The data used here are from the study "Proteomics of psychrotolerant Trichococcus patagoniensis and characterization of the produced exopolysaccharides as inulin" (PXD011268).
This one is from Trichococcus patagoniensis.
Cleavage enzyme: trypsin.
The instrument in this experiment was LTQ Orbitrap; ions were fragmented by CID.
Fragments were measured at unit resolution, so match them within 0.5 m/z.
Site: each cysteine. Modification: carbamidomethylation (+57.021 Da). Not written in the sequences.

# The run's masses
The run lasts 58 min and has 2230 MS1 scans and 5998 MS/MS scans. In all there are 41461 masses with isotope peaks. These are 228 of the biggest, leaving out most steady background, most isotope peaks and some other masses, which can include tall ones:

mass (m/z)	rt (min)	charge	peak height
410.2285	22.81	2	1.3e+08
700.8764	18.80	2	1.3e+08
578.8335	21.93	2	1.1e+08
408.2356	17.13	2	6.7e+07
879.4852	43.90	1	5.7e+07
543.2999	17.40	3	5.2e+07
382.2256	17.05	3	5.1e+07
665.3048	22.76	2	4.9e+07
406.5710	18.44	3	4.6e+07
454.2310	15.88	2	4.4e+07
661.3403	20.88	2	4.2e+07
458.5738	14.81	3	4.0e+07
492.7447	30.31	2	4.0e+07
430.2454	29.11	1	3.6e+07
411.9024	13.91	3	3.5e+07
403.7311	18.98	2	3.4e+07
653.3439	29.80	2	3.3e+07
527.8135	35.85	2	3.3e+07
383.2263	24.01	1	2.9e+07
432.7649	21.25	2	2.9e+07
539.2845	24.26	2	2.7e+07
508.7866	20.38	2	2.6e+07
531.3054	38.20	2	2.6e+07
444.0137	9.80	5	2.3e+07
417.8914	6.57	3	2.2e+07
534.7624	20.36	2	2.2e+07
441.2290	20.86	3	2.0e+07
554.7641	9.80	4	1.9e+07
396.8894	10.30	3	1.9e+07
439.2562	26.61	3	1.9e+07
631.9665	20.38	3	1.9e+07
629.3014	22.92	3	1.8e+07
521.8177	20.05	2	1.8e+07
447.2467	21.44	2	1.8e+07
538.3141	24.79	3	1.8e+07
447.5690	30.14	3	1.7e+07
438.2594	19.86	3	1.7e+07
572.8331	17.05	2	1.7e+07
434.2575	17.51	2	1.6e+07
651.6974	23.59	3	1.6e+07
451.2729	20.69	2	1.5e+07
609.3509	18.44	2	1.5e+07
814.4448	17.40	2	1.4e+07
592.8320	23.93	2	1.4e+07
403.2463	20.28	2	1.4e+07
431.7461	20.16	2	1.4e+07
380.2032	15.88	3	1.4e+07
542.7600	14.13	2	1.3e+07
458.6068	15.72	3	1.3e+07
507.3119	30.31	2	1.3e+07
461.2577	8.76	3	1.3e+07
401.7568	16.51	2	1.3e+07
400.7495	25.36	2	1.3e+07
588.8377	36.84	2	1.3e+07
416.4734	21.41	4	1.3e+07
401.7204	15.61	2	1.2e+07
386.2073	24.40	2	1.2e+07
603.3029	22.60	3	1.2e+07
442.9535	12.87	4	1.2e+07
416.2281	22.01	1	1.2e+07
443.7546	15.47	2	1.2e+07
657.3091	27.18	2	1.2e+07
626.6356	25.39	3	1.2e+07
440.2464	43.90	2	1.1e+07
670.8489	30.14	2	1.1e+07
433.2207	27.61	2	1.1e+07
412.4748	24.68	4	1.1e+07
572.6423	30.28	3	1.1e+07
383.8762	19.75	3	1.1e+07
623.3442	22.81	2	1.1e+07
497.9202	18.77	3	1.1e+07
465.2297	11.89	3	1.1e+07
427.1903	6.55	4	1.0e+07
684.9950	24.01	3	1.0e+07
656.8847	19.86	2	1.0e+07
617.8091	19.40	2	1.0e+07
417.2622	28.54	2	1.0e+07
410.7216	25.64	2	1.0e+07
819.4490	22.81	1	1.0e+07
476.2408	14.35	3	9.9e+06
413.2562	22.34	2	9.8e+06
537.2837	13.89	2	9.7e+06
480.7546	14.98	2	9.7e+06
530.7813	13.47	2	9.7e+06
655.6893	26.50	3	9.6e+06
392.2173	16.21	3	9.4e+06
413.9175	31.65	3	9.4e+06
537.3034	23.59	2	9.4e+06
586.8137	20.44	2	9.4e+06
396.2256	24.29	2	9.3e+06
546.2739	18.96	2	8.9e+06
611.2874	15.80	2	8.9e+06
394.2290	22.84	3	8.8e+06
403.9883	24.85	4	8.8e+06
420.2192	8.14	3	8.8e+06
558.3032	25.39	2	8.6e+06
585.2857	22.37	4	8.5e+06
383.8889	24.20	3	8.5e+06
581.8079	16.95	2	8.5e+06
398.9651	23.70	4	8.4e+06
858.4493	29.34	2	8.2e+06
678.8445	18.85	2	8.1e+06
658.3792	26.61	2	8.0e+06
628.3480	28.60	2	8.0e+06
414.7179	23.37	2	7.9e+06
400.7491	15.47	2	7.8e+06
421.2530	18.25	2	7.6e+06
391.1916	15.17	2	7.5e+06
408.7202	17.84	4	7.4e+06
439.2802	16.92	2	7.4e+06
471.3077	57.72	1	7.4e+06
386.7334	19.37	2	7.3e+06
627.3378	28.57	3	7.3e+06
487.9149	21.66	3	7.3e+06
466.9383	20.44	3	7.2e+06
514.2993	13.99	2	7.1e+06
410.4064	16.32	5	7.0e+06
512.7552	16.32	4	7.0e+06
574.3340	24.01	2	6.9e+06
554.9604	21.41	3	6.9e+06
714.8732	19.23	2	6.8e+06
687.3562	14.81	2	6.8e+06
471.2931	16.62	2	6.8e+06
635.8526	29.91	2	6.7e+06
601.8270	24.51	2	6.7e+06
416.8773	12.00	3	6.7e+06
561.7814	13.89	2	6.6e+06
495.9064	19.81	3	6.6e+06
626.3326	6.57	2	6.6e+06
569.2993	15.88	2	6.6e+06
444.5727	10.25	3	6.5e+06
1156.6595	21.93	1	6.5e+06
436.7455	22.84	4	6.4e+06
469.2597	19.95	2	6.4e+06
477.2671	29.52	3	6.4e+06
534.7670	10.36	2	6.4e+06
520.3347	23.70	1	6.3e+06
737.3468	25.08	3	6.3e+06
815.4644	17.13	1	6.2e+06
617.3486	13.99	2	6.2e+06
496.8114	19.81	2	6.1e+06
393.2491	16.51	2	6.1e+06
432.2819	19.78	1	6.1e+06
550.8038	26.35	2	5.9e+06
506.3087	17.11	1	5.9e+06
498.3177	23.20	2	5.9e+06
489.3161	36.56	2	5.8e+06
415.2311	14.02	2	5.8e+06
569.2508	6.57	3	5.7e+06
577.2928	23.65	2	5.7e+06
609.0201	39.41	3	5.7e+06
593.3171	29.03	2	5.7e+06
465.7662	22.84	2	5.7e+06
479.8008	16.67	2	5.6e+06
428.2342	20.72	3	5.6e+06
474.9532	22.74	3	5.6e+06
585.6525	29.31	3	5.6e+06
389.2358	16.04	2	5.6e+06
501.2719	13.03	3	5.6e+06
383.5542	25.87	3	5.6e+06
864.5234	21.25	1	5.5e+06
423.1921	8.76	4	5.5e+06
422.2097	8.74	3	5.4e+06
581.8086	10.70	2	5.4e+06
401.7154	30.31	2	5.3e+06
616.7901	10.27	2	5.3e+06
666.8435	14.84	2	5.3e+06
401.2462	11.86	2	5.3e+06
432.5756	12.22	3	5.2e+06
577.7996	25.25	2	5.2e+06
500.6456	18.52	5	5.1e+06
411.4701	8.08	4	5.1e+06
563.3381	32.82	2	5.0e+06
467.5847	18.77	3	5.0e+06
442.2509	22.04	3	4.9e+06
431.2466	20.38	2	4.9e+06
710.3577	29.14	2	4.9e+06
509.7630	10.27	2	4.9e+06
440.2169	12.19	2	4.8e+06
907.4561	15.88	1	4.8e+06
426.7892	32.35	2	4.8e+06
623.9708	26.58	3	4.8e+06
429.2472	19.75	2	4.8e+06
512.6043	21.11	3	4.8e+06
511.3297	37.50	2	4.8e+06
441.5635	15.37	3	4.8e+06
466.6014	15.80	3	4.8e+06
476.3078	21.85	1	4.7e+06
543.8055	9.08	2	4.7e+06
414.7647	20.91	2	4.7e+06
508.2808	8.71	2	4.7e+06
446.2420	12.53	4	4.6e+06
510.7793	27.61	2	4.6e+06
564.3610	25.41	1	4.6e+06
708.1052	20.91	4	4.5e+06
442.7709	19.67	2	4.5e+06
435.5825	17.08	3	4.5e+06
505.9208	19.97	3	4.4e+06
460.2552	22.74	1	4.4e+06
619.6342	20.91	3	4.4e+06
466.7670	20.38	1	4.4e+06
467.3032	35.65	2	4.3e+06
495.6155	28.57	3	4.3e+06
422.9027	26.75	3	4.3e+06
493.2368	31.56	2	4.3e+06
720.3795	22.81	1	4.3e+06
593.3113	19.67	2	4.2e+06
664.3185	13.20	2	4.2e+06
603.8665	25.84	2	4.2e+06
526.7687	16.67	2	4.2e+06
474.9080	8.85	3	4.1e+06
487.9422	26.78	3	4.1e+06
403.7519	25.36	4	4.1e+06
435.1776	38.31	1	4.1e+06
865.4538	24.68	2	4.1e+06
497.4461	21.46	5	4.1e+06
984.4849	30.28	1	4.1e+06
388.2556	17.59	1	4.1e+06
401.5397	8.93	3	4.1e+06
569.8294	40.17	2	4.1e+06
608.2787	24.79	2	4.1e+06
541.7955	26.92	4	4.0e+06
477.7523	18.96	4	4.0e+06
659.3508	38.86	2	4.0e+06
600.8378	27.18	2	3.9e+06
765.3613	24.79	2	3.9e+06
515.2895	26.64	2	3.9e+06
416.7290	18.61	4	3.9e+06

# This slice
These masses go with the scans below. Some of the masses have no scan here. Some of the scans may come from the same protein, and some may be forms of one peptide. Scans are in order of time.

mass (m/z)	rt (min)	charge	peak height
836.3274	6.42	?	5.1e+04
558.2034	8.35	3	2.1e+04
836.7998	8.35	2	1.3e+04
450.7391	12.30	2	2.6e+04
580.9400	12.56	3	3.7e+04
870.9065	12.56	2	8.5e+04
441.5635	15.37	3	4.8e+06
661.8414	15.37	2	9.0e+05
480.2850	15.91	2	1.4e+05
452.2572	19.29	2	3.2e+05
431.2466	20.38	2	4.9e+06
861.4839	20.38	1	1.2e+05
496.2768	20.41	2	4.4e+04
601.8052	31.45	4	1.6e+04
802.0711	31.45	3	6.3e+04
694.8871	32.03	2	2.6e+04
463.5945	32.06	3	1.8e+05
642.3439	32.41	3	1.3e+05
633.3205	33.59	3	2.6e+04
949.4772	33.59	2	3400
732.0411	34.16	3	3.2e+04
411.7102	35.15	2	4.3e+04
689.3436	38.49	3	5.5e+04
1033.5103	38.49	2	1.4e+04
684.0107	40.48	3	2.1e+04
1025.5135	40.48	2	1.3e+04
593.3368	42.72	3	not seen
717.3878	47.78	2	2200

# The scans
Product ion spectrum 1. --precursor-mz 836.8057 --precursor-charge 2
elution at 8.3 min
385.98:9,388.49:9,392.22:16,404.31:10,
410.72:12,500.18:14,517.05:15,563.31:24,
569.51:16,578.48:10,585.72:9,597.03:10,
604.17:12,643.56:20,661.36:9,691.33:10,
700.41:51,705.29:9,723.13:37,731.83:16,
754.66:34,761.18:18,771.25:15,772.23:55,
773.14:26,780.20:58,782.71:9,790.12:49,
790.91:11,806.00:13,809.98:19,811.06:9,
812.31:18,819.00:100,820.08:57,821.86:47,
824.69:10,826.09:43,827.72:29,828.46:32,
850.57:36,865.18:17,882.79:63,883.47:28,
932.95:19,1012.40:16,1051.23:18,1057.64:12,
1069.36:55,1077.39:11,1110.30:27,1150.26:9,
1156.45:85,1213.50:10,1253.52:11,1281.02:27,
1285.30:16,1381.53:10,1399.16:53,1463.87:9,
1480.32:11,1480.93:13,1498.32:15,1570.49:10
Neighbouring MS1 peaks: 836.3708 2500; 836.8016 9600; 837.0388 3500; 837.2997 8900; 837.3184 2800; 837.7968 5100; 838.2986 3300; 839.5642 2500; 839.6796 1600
Top hit: LCNESGECCGNGCR
Chance of being right: 0.99
Could also be: n/a
Protein: UPF0251 protein C8U37_10850 (C8U37_10850, A0A2T5IL03)
Explained peaks: 392.22 [y3] | 563.31 [y5] | 723.13 [y6] | 883.47 [y7] | 1012.40 [y8] | 1069.36 [y9] | 1156.45 [y10] | 1285.30 [y11] | 1399.16 [y12] | 700.41 [y12(2+)] | 780.20 [y13(2+)] | 517.05 [b4] | 604.17 [b5] | 661.36 [b6] | 790.12 [b7] | 1110.30 [b9] | 1498.32 [b13] | 705.29 [y6-H2O] | 1051.23 [y9-H2O] | 500.18 [b4-NH3] | 772.23 [b7-H2O] | 1150.26 [b10-NH3] | 1480.32 [b13-H2O] | 827.72 [precursor-H2O(2+)] | 773.14 [b7-H2O+i]

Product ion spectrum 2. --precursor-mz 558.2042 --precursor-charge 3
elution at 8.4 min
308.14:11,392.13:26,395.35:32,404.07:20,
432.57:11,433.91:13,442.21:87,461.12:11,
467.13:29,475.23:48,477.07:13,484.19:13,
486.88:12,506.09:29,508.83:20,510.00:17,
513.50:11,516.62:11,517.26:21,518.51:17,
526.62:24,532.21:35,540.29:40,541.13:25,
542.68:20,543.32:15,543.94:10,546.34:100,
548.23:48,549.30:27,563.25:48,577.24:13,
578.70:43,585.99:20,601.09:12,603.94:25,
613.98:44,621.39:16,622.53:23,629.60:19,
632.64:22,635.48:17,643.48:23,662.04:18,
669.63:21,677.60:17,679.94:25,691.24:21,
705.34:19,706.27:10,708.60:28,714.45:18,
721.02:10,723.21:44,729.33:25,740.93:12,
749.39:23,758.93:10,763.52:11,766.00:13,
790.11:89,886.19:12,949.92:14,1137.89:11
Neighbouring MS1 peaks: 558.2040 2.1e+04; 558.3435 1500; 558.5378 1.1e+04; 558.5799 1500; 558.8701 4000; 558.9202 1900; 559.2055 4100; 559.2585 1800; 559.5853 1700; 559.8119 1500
Same neutral mass as scan 1, at another charge and at about the same time. Shared peaks include scan 1's b4, b7, y3, y5 and y6.
Top hit: LCNESGECCGNGCR
Chance of being right: 0.99
Could also be: n/a
Protein: UPF0251 protein C8U37_10850 (C8U37_10850, A0A2T5IL03)
Explained peaks: 392.13 [y3] | 506.09 [y4] | 563.25 [y5] | 723.21 [y6] | 442.21 [y7(2+)] | 578.70 [y10(2+)] | 643.48 [y11(2+)] | 517.26 [b4] | 790.11 [b7] | 395.35 [b7(2+)] | 669.63 [b12(2+)]

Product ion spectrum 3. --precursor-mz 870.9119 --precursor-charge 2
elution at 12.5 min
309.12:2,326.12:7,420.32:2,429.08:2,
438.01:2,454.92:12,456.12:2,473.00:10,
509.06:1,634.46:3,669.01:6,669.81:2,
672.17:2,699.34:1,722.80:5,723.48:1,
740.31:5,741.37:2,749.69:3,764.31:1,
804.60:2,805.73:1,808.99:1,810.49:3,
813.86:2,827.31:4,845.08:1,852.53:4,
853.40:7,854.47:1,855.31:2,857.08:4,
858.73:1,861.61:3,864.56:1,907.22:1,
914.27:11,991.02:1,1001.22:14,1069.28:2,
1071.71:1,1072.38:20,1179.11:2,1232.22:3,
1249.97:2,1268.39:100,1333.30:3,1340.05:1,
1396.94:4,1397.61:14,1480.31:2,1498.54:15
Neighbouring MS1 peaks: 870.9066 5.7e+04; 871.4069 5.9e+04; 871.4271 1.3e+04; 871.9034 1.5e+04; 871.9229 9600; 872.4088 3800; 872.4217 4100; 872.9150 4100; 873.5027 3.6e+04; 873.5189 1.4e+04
Top hit: NQTEPVASGGQYTSSSK
Chance of being right: 0.99
Could also be: n/a
Protein: ATP phosphoribosyltransferase regulatory subunit (C8U37_12037, A0A2T5IDA1)
Explained peaks: 672.17 [y6] | 857.08 [y8] | 914.27 [y9] | 1001.22 [y10] | 1072.38 [y11] | 1268.39 [y13] | 1397.61 [y14] | 1498.54 [y15] | 749.69 [y15(2+)] | 813.86 [y16(2+)] | 473.00 [b4] | 669.01 [b6] | 740.31 [b7] | 827.31 [b8] | 1232.22 [b12] | 1333.30 [b13] | 1480.31 [y15-H2O] | 804.60 [y16-H2O(2+)] | 326.12 [b3-H2O] | 454.92 [b4-H2O] | 861.61 [precursor-H2O(2+)] | 741.37 [b7+i]

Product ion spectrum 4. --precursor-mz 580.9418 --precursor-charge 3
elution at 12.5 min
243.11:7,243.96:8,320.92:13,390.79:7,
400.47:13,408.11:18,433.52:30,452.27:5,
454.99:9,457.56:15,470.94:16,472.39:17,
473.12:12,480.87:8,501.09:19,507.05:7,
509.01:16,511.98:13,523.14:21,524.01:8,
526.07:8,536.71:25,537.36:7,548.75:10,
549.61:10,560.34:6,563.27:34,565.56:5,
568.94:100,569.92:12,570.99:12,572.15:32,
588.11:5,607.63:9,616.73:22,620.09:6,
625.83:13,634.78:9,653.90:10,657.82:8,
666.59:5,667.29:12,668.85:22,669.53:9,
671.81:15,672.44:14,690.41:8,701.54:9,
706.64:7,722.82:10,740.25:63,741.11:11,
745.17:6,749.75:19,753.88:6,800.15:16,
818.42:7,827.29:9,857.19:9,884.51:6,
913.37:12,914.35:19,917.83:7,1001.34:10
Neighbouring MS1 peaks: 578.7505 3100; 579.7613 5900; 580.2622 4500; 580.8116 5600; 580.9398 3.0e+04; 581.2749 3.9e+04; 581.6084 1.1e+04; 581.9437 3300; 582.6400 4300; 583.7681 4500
Same neutral mass as scan 3, at another charge and at about the same time. Recurring here: that scan's b4, b7, b8, y8, y9, y10 and y15(2+).
Top hit: NQTEPVASGGQYTSSSK
Chance of being right: 0.99
Could also be: n/a
Protein: ATP phosphoribosyltransferase regulatory subunit (C8U37_12037, A0A2T5IDA1)
Explained peaks: 320.92 [y3] | 408.11 [y4] | 509.01 [y5] | 800.15 [y7] | 857.19 [y8] | 914.35 [y9] | 457.56 [y9(2+)] | 1001.34 [y10] | 501.09 [y10(2+)] | 536.71 [y11(2+)] | 634.78 [y13(2+)] | 749.75 [y15(2+)] | 243.11 [b2] | 473.12 [b4] | 740.25 [b7] | 827.29 [b8] | 470.94 [b10(2+)] | 616.73 [b12(2+)] | 667.29 [b13(2+)] | 454.99 [b4-H2O] | 745.17 [b15-H2O(2+)] | 741.11 [b7+i]

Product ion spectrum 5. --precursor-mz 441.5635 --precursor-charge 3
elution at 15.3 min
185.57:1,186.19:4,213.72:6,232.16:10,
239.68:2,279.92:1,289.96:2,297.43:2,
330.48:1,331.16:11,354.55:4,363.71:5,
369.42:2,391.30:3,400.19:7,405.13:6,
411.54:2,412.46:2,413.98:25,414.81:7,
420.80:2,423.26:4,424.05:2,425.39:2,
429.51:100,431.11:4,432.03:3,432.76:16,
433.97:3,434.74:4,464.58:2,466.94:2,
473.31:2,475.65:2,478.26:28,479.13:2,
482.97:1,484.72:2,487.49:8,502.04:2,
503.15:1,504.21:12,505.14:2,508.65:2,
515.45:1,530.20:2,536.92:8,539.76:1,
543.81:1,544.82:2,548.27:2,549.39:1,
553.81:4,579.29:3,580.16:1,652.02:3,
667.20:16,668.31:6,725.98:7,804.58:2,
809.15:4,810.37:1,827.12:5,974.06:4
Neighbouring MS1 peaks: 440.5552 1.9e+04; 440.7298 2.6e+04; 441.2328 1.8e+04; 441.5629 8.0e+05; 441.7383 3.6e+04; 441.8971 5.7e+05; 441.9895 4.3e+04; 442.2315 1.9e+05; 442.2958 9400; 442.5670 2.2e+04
Top hit: ESVGKNETFVGR
Chance of being right: 0.99
Could also be: n/a
Protein: Aspartate-semialdehyde dehydrogenase (asd, A0A2T5IRF1)
Explained peaks: 232.16 [y2] | 331.16 [y3] | 478.26 [y4] | 239.68 [y4(2+)] | 579.29 [y5] | 504.21 [y9(2+)] | 553.81 [y10(2+)] | 423.26 [b8(2+)] | 479.13 [y4+i] | 580.16 [y5+i]

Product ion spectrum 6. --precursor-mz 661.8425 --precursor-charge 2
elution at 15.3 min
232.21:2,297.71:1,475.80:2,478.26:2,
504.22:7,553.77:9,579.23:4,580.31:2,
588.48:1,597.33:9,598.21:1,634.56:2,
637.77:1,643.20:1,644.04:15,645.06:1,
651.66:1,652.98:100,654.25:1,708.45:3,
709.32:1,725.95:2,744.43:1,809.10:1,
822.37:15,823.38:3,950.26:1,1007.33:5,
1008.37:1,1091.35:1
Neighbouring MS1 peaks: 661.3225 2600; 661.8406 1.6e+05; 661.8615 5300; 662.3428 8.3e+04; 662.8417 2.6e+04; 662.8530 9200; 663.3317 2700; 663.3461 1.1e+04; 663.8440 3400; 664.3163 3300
The same neutral mass as scan 5, at another charge and at about the same time. The peaks in common include that scan's y5, y9(2+) and y10(2+).
Top hit: ESVGKNETFVGR
Chance of being right: 0.99
Could also be: n/a
Protein: Aspartate-semialdehyde dehydrogenase (asd, A0A2T5IRF1)
Explained peaks: 579.23 [y5] | 708.45 [y6] | 822.37 [y7] | 1007.33 [y9] | 504.22 [y9(2+)] | 553.77 [y10(2+)] | 597.33 [b6-H2O or y11(2+)] | 652.98 [precursor-H2O(2+)] | 580.31 [y5+i] | 709.32 [y6+i] | 823.38 [y7+i] | 1008.37 [y9+i]

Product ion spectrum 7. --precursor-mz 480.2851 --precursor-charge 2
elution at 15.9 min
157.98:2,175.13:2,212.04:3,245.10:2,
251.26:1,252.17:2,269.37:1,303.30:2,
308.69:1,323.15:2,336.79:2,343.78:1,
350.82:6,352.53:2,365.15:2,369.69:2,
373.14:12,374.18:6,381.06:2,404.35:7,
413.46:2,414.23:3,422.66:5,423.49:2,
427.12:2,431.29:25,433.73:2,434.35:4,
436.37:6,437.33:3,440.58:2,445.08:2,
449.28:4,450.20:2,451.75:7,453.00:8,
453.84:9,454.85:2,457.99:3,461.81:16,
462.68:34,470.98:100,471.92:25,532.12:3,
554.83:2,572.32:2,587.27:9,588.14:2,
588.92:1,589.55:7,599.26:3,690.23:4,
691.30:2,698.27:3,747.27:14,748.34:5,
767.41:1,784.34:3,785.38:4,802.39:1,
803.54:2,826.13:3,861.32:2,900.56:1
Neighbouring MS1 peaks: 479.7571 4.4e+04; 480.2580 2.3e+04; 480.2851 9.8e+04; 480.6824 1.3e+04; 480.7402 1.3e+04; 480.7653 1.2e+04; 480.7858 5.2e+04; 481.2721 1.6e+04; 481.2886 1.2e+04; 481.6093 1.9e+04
Top hit: RTDLIVSR
Chance of being right: 0.90
Could also be: n/a
Protein: UDP-N-acetylglucosamine--N-acetylmuramyl-(pentapeptide) pyrophosphoryl-undecaprenol N-acetylglucosamine transferase (murG, A0A2T5IR28)
Explained peaks: 175.13 [y1] | 587.27 [y5] | 373.14 [b3] | 599.26 [b5] | 698.27 [b6] | 470.98 [precursor-H2O(2+)] | 588.14 [y5+i]

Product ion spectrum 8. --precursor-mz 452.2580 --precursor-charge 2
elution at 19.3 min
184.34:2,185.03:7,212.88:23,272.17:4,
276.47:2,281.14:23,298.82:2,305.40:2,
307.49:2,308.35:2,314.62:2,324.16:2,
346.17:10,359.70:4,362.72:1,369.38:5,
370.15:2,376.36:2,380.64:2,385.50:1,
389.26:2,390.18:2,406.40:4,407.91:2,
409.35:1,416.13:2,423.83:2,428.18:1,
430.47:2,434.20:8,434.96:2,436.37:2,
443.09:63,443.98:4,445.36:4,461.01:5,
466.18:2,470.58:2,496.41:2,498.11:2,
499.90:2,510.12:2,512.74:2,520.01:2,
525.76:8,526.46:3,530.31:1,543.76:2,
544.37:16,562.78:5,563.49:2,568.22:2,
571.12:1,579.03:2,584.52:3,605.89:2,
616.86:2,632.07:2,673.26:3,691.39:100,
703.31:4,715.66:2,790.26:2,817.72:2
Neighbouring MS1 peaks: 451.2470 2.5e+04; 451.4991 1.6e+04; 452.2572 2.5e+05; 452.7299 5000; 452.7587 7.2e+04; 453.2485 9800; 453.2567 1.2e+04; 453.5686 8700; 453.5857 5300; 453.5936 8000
Top hit: IVFTGNPR
Chance of being right: 0.99
Could also be: n/a
Protein: UDP-N-acetylglucosamine--N-acetylmuramyl-(pentapeptide) pyrophosphoryl-undecaprenol N-acetylglucosamine transferase (murG, A0A2T5IR28)
Explained peaks: 272.17 [y2] | 544.37 [y5] | 691.39 [y6] | 346.17 [y6(2+)] | 212.88 [b2] | 673.26 [y6-H2O] | 185.03 [a2]

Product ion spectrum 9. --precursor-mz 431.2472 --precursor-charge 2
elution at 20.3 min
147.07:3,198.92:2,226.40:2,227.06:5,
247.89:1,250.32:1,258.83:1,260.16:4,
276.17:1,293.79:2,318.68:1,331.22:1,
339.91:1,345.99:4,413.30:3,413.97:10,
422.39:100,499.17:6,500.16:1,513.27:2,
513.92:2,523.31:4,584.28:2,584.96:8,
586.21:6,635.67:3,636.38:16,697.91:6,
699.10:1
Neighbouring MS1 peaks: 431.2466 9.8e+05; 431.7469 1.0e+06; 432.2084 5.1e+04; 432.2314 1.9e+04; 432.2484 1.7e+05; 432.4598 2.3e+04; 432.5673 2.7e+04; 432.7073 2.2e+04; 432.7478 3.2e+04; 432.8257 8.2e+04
Top hit: QFSPAAIK
Chance of being right: 0.99
Could also be: n/a
Protein: Aspartate-semialdehyde dehydrogenase (asd, A0A2T5IRF1)
Explained peaks: 147.07 [y1] | 260.16 [y2] | 499.17 [y5] | 586.21 [y6] | 293.79 [y6(2+)] | 345.99 [b3-NH3] | 513.27 [b5-H2O] | 422.39 [precursor-H2O(2+)] | 500.16 [y5+i]

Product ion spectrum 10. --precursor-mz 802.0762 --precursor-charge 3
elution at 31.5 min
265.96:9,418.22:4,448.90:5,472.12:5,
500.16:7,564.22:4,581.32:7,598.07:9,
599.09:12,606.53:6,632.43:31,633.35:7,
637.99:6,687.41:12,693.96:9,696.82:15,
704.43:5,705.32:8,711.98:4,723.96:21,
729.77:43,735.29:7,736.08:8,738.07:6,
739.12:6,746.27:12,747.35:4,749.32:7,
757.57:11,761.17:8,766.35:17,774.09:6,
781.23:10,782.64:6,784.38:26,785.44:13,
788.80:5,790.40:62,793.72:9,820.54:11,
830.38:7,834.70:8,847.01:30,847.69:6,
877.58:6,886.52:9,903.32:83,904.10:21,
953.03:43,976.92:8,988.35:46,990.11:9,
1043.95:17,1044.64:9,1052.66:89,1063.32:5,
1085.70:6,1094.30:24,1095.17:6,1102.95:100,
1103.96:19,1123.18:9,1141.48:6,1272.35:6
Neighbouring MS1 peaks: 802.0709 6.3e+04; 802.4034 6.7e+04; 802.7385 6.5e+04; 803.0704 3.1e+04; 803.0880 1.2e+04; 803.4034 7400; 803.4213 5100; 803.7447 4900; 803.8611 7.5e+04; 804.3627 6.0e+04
Top hit: AQTQAVLNGEEPVAHILPCGGDK
Chance of being right: 0.99
Could also be: n/a
Protein: Aspartate-semialdehyde dehydrogenase (asd, A0A2T5IRF1)
Explained peaks: 746.27 [y7] | 632.43 [y12(2+)] | 696.82 [y13(2+)] | 847.01 [y16(2+)] | 903.32 [y17(2+)] | 953.03 [y18(2+)] | 988.35 [y19(2+)] | 1052.66 [y20(2+)] | 1102.95 [y21(2+)] | 736.08 [y21(3+)] | 500.16 [b5] | 599.09 [b6] | 1141.48 [b11] | 886.52 [b17(2+)] | 581.32 [b6-H2O] | 877.58 [b17-H2O(2+)] | 747.35 [y7+i]

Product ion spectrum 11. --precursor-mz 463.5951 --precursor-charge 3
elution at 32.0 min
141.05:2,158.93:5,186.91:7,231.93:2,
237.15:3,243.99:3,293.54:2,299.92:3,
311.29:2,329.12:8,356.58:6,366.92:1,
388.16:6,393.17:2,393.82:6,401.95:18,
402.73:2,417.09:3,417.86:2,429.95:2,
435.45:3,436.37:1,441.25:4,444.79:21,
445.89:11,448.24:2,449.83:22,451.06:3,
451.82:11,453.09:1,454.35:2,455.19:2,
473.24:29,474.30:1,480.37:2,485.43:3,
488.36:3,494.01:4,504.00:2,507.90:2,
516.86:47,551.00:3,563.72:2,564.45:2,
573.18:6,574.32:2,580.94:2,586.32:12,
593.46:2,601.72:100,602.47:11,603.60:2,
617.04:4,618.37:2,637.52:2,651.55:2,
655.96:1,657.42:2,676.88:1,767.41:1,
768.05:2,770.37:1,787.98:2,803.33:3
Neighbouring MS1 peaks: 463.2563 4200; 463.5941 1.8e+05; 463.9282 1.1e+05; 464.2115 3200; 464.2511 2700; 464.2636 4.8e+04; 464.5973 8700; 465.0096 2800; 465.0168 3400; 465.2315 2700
Top hit: GEGLGNKFLANIR
Chance of being right: 0.99
Could also be: n/a
Protein: Ribosome-binding ATPase YchF (ychF, A0A2T5IIE0)
Explained peaks: 473.24 [y4] | 586.32 [y5] | 488.36 [y8(2+)] | 516.86 [y9(2+)] | 573.18 [y10(2+)] | 601.72 [y11(2+)] | 444.79 [y12(3+)] | 186.91 [b2] | 243.99 [b3] | 803.33 [b8] | 449.83 [b9-H2O(2+)] | 158.93 [a2] | 401.95 [b8(2+) or y11(3+)] | 474.30 [y4+i]

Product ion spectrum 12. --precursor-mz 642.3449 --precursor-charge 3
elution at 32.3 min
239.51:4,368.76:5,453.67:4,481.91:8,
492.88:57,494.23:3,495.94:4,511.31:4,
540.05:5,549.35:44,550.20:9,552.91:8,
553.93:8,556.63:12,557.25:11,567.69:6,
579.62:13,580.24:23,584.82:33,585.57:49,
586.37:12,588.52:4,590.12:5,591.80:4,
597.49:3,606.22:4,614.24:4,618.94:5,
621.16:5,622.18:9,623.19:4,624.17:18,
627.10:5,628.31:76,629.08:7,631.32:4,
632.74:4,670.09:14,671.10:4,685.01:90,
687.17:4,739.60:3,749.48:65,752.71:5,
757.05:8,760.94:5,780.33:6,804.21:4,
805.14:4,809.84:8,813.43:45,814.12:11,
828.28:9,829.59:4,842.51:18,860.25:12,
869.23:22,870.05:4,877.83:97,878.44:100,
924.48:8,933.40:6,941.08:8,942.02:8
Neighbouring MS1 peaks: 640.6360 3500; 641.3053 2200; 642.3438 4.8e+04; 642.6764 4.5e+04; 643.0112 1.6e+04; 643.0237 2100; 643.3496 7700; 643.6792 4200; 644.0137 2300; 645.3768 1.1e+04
Top hit: AVEQEISALPDRLDNVR
Chance of being right: 0.99
Could also be: n/a
Protein: UDP-N-acetylglucosamine--N-acetylmuramyl-(pentapeptide) pyrophosphoryl-undecaprenol N-acetylglucosamine transferase (murG, A0A2T5IR28)
Explained peaks: 492.88 [y8(2+)] | 549.35 [y9(2+)] | 584.82 [y10(2+)] | 628.31 [y11(2+)] | 685.01 [y12(2+)] | 749.48 [y13(2+)] | 813.43 [y14(2+)] | 878.44 [y15(2+)] | 585.57 [y15(3+)] | 557.25 [b5] | 670.09 [b6] | 828.28 [b8] | 671.10 [b6+i]

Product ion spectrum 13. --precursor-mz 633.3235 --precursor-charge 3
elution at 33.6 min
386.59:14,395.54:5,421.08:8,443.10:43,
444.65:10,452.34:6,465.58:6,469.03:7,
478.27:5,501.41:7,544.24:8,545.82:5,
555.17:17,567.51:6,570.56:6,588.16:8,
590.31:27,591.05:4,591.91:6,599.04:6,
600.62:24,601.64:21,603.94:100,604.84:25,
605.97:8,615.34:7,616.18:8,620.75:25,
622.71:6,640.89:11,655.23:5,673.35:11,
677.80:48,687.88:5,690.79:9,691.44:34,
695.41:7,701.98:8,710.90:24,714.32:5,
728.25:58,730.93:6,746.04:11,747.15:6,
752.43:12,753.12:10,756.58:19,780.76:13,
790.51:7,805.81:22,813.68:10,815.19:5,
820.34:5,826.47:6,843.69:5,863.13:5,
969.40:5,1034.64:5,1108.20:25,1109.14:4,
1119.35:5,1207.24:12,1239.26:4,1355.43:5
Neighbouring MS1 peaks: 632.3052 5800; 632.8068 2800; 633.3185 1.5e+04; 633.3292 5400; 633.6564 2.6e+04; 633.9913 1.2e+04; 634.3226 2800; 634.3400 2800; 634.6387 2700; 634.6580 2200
Against scan 8, this peptide measures about 994.45 Da heavier. Recurring here: scan 8's y5 and y6. Moved by the same mass: scan 8's b2 to 1207.24 (b11 here).
Top hit: GDFSAYPEKIVFTGNPR
Chance of being right: 0.99
Could also be: n/a
Protein: UDP-N-acetylglucosamine--N-acetylmuramyl-(pentapeptide) pyrophosphoryl-undecaprenol N-acetylglucosamine transferase (murG, A0A2T5IR28)
Explained peaks: 443.10 [y4] | 544.24 [y5] | 691.44 [y6] | 395.54 [y7(2+)] | 452.34 [y8(2+)] | 710.90 [y12(2+)] | 746.04 [y13(2+)] | 640.89 [b6] | 1108.20 [b10] | 555.17 [b10(2+)] | 1207.24 [b11] | 603.94 [b11(2+)] | 677.80 [b12(2+)] | 728.25 [b13(2+)] | 756.58 [b14(2+)] | 813.68 [b15(2+)] | 780.76 [y14-H2O(2+)] | 1109.14 [b10+i]

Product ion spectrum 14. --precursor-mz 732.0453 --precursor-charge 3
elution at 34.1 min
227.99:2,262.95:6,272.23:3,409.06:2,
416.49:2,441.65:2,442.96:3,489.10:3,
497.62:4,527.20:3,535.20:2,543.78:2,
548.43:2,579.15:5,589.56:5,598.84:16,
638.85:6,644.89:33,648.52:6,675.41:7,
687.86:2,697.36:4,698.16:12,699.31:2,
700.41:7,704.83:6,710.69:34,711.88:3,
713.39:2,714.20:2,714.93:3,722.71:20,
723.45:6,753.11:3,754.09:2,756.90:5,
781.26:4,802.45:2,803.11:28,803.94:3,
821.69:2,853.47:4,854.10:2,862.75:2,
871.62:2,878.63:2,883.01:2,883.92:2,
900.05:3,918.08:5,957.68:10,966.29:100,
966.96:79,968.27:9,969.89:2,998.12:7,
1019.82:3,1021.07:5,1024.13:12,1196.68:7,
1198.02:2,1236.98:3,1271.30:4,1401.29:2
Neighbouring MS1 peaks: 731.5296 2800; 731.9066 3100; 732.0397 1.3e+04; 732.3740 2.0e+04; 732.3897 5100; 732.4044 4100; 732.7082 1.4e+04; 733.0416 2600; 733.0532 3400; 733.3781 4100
Top hit: M[+15.9949]DPETPLVVPEVNPEDLRK
Chance of being right: 0.99
Could also be: n/a
Protein: Aspartate-semialdehyde dehydrogenase (asd, A0A2T5IRF1)
Explained peaks: 1196.68 [y10] | 598.84 [y10(2+)] | 648.52 [y11(2+)] | 698.16 [y12(2+)] | 803.11 [y14(2+)] | 918.08 [y16(2+)] | 966.29 [y17(2+)] | 644.89 [y17(3+)] | 1024.13 [y18(2+)] | 262.95 [b2] | 489.10 [b4] | 548.43 [b10(2+)] | 957.68 [y17-H2O(2+)] | 710.69 [b13-H2O(2+)]

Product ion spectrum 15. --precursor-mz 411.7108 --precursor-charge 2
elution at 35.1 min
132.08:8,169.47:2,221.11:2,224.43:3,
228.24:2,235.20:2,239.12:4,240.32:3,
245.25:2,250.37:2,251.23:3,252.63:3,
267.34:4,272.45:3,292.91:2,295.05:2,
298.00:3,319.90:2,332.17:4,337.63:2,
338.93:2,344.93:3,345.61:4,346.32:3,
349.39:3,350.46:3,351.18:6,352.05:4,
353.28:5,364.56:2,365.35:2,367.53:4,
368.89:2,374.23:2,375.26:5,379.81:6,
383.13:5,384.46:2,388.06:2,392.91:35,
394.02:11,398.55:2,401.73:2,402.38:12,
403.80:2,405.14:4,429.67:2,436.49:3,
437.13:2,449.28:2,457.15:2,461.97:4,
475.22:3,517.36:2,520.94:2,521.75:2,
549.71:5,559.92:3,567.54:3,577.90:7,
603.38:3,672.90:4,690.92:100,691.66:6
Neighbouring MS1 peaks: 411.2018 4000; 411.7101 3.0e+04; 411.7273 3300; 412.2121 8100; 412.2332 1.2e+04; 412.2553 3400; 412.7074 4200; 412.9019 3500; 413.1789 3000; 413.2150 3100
Top hit: MIEM[+15.9949]GLL
Chance of being right: 0.40
Could also be: MIEM[+15.9949]GIL [0.40]
Protein: Aspartate-semialdehyde dehydrogenase (asd, A0A2T5IRF1)
Explained peaks for the first candidate: 132.08 [y1] | 520.94 [b4] | 690.92 [y6 or b6] | 402.38 [precursor-H2O(2+)]

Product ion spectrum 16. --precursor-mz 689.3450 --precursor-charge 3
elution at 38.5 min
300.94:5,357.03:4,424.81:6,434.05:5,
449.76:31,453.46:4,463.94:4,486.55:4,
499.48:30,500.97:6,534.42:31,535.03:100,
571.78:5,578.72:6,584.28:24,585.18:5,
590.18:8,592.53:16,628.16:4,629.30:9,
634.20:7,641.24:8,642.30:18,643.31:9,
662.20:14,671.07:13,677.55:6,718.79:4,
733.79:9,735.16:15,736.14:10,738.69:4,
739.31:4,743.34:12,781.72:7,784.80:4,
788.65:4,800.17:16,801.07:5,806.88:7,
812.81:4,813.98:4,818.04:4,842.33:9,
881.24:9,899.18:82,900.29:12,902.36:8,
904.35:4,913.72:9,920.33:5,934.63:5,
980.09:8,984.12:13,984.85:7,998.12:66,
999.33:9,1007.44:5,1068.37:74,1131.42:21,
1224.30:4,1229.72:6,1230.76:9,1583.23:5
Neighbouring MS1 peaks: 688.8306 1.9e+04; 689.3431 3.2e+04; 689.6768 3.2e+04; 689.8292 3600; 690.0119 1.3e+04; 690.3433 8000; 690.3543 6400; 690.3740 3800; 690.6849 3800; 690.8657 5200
Relative to scan 14, the neutral mass is about 128.10 Da lighter. Shifted by that mass, divided by the ion's charge: that scan's y10 to 1068.37 (y9 here), y10(2+) to 535.03 (y9(2+) here), y11(2+) to 584.28 (y10(2+) here), y14(2+) to 738.69 (y13(2+) here), y17(2+) to 902.36 (y16(2+) here).
Top hit: M[+15.9949]DPETPLVVPEVNPEDLR
Chance of being right: 0.99
Could also be: n/a
Protein: Aspartate-semialdehyde dehydrogenase (asd, A0A2T5IRF1)
Explained peaks: 629.30 [y5] | 743.34 [y6] | 842.33 [y7] | 1068.37 [y9] | 535.03 [y9(2+)] | 584.28 [y10(2+)] | 738.69 [y13(2+)] | 902.36 [y16(2+)] | 590.18 [b5] | 800.17 [b7] | 899.18 [b8] | 998.12 [b9] | 499.48 [b9(2+)] | 1224.30 [b11] | 662.20 [b12(2+)] | 881.24 [b8-H2O or b16-H2O(2+)] | 801.07 [b7+i] | 900.29 [b8+i]

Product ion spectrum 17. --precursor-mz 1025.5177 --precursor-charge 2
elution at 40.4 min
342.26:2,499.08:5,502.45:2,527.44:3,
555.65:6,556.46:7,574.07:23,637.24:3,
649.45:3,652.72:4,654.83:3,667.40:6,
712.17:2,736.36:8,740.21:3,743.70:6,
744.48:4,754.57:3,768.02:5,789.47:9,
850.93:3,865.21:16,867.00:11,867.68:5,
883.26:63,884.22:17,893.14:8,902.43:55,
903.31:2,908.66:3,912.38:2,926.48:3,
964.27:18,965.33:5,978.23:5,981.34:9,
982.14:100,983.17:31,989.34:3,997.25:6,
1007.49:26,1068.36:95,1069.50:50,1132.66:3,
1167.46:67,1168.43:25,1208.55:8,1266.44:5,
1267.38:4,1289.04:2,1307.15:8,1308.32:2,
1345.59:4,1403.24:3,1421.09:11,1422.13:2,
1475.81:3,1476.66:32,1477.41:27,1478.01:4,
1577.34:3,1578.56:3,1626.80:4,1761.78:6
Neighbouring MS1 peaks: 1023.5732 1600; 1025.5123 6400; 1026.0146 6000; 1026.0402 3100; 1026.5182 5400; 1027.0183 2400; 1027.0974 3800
Relative to scan 16, the neutral mass is about 15.99 Da lighter. Recurring here: that scan's y9 and y16(2+). Shifted by that mass: scan 16's b5 to 574.07, b8 to 883.26, b11 to 1208.55.
Top hit: MDPETPLVVPEVNPEDLR
Chance of being right: 0.99
Could also be: n/a
Protein: Aspartate-semialdehyde dehydrogenase (asd, A0A2T5IRF1)
Explained peaks: 1068.36 [y9] | 1167.46 [y10] | 1266.44 [y11] | 1476.66 [y13] | 789.47 [y14(2+)] | 902.43 [y16(2+)] | 574.07 [b5] | 883.26 [b8] | 1208.55 [b11] | 865.21 [b8-H2O] | 964.27 [b9-H2O] | 884.22 [b8+i] | 965.33 [b9-H2O+i] | 1069.50 [y9+i] | 1168.43 [y10+i] | 1267.38 [y11+i]

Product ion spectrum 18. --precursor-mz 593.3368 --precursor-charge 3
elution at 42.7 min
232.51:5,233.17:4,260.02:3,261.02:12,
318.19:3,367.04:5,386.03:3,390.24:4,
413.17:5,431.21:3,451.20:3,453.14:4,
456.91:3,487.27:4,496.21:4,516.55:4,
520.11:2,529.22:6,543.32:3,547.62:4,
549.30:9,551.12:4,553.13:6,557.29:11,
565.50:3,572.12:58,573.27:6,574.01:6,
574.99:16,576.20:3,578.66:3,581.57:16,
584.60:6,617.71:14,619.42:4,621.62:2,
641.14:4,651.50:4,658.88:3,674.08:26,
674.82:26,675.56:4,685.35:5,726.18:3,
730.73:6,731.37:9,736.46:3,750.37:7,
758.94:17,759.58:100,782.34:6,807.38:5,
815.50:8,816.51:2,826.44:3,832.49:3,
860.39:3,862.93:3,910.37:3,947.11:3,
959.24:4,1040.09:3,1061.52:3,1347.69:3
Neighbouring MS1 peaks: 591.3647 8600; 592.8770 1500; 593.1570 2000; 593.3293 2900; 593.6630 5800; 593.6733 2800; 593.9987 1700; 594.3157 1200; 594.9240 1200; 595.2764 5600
Top hit: M[+15.9949]LGLLEDASFPIKSLK
Chance of being right: 0.99
Could also be: n/a
Protein: Aspartate-semialdehyde dehydrogenase (asd, A0A2T5IRF1)
Explained peaks: 685.35 [y6] | 832.49 [y7] | 617.71 [y11(2+)] | 1347.69 [y12] | 674.08 [y12(2+)] | 731.37 [y13(2+)] | 759.58 [y14(2+)] | 261.02 [b2] | 318.19 [b3] | 431.21 [b4] | 413.17 [b4-H2O] | 233.17 [a2]

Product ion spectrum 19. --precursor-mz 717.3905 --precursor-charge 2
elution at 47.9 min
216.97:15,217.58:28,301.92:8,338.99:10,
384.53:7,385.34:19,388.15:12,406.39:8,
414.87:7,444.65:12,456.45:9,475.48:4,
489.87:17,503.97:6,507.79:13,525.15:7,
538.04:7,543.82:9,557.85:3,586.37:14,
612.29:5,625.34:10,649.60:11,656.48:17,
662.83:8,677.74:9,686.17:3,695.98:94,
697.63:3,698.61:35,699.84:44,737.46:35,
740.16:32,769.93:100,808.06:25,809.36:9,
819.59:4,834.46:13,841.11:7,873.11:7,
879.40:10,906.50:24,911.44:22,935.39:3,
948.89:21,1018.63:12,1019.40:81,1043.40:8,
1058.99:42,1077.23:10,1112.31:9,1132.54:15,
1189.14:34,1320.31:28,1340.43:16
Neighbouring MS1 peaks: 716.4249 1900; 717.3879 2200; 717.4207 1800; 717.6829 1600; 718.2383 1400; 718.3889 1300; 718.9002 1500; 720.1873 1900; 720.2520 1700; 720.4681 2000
Top hit: MLGLLEDASFPIK
Chance of being right: 0.90
Could also be: n/a
Protein: Aspartate-semialdehyde dehydrogenase (asd, A0A2T5IRF1)
Explained peaks: 906.50 [y8] | 1019.40 [y9] | 1132.54 [y10] | 301.92 [b3] | 1077.23 [b10] | 557.85 [y10-H2O(2+)] | 586.37 [y11-H2O(2+)] | 216.97 [a2]

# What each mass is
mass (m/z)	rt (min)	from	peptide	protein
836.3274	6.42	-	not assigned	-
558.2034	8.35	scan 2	LCNESGECCGNGCR	UPF0251 protein C8U37_10850 (A0A2T5IL03)
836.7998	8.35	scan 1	LCNESGECCGNGCR	UPF0251 protein C8U37_10850 (A0A2T5IL03)
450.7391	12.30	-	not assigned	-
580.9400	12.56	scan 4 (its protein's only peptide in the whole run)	NQTEPVASGGQYTSSSK	ATP phosphoribosyltransferase regulatory subunit (A0A2T5IDA1) (rests on one peptide)
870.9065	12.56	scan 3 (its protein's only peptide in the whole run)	NQTEPVASGGQYTSSSK	ATP phosphoribosyltransferase regulatory subunit (A0A2T5IDA1) (rests on one peptide)
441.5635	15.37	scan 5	ESVGKNETFVGR	asd
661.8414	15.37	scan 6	ESVGKNETFVGR	asd
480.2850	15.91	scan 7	RTDLIVSR	murG
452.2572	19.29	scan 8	IVFTGNPR	murG
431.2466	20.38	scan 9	QFSPAAIK	asd
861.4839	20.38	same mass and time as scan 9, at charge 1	QFSPAAIK	asd
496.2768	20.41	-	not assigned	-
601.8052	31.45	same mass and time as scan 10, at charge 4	AQTQAVLNGEEPVAHILPCGGDK	asd
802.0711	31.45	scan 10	AQTQAVLNGEEPVAHILPCGGDK	asd
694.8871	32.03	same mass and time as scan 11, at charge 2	GEGLGNKFLANIR	ychF
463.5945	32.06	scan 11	GEGLGNKFLANIR	ychF
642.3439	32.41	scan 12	AVEQEISALPDRLDNVR	murG
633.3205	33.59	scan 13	GDFSAYPEKIVFTGNPR	murG
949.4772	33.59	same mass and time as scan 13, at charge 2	GDFSAYPEKIVFTGNPR	murG
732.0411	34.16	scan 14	M[+15.9949]DPETPLVVPEVNPEDLRK	asd
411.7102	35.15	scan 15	MIEM[+15.9949]GLL (I or L uncertain)	asd
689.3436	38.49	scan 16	M[+15.9949]DPETPLVVPEVNPEDLR	asd
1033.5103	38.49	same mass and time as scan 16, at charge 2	M[+15.9949]DPETPLVVPEVNPEDLR	asd
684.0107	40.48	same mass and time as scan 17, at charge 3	MDPETPLVVPEVNPEDLR	asd
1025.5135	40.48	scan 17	MDPETPLVVPEVNPEDLR	asd
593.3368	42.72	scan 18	M[+15.9949]LGLLEDASFPIKSLK	asd
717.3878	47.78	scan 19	MLGLLEDASFPIK	asd

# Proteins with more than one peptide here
- Scans 5, 6, 9, 10, 14, 15, 16, 17, 18 and 19: 8 peptides of Aspartate-semialdehyde dehydrogenase (asd, A0A2T5IRF1). These scans cover residues 20-35, 81-88, 102-120, 172-194, 294-305 and 340-346 of its 346 residues.
- Scans 7, 8, 12 and 13: 4 peptides of UDP-N-acetylglucosamine--N-acetylmuramyl-(pentapeptide) pyrophosphoryl-undecaprenol N-acetylglucosamine transferase (murG, A0A2T5IR28). These scans cover residues 152-168, 234-250 and 264-271 of its 368 residues.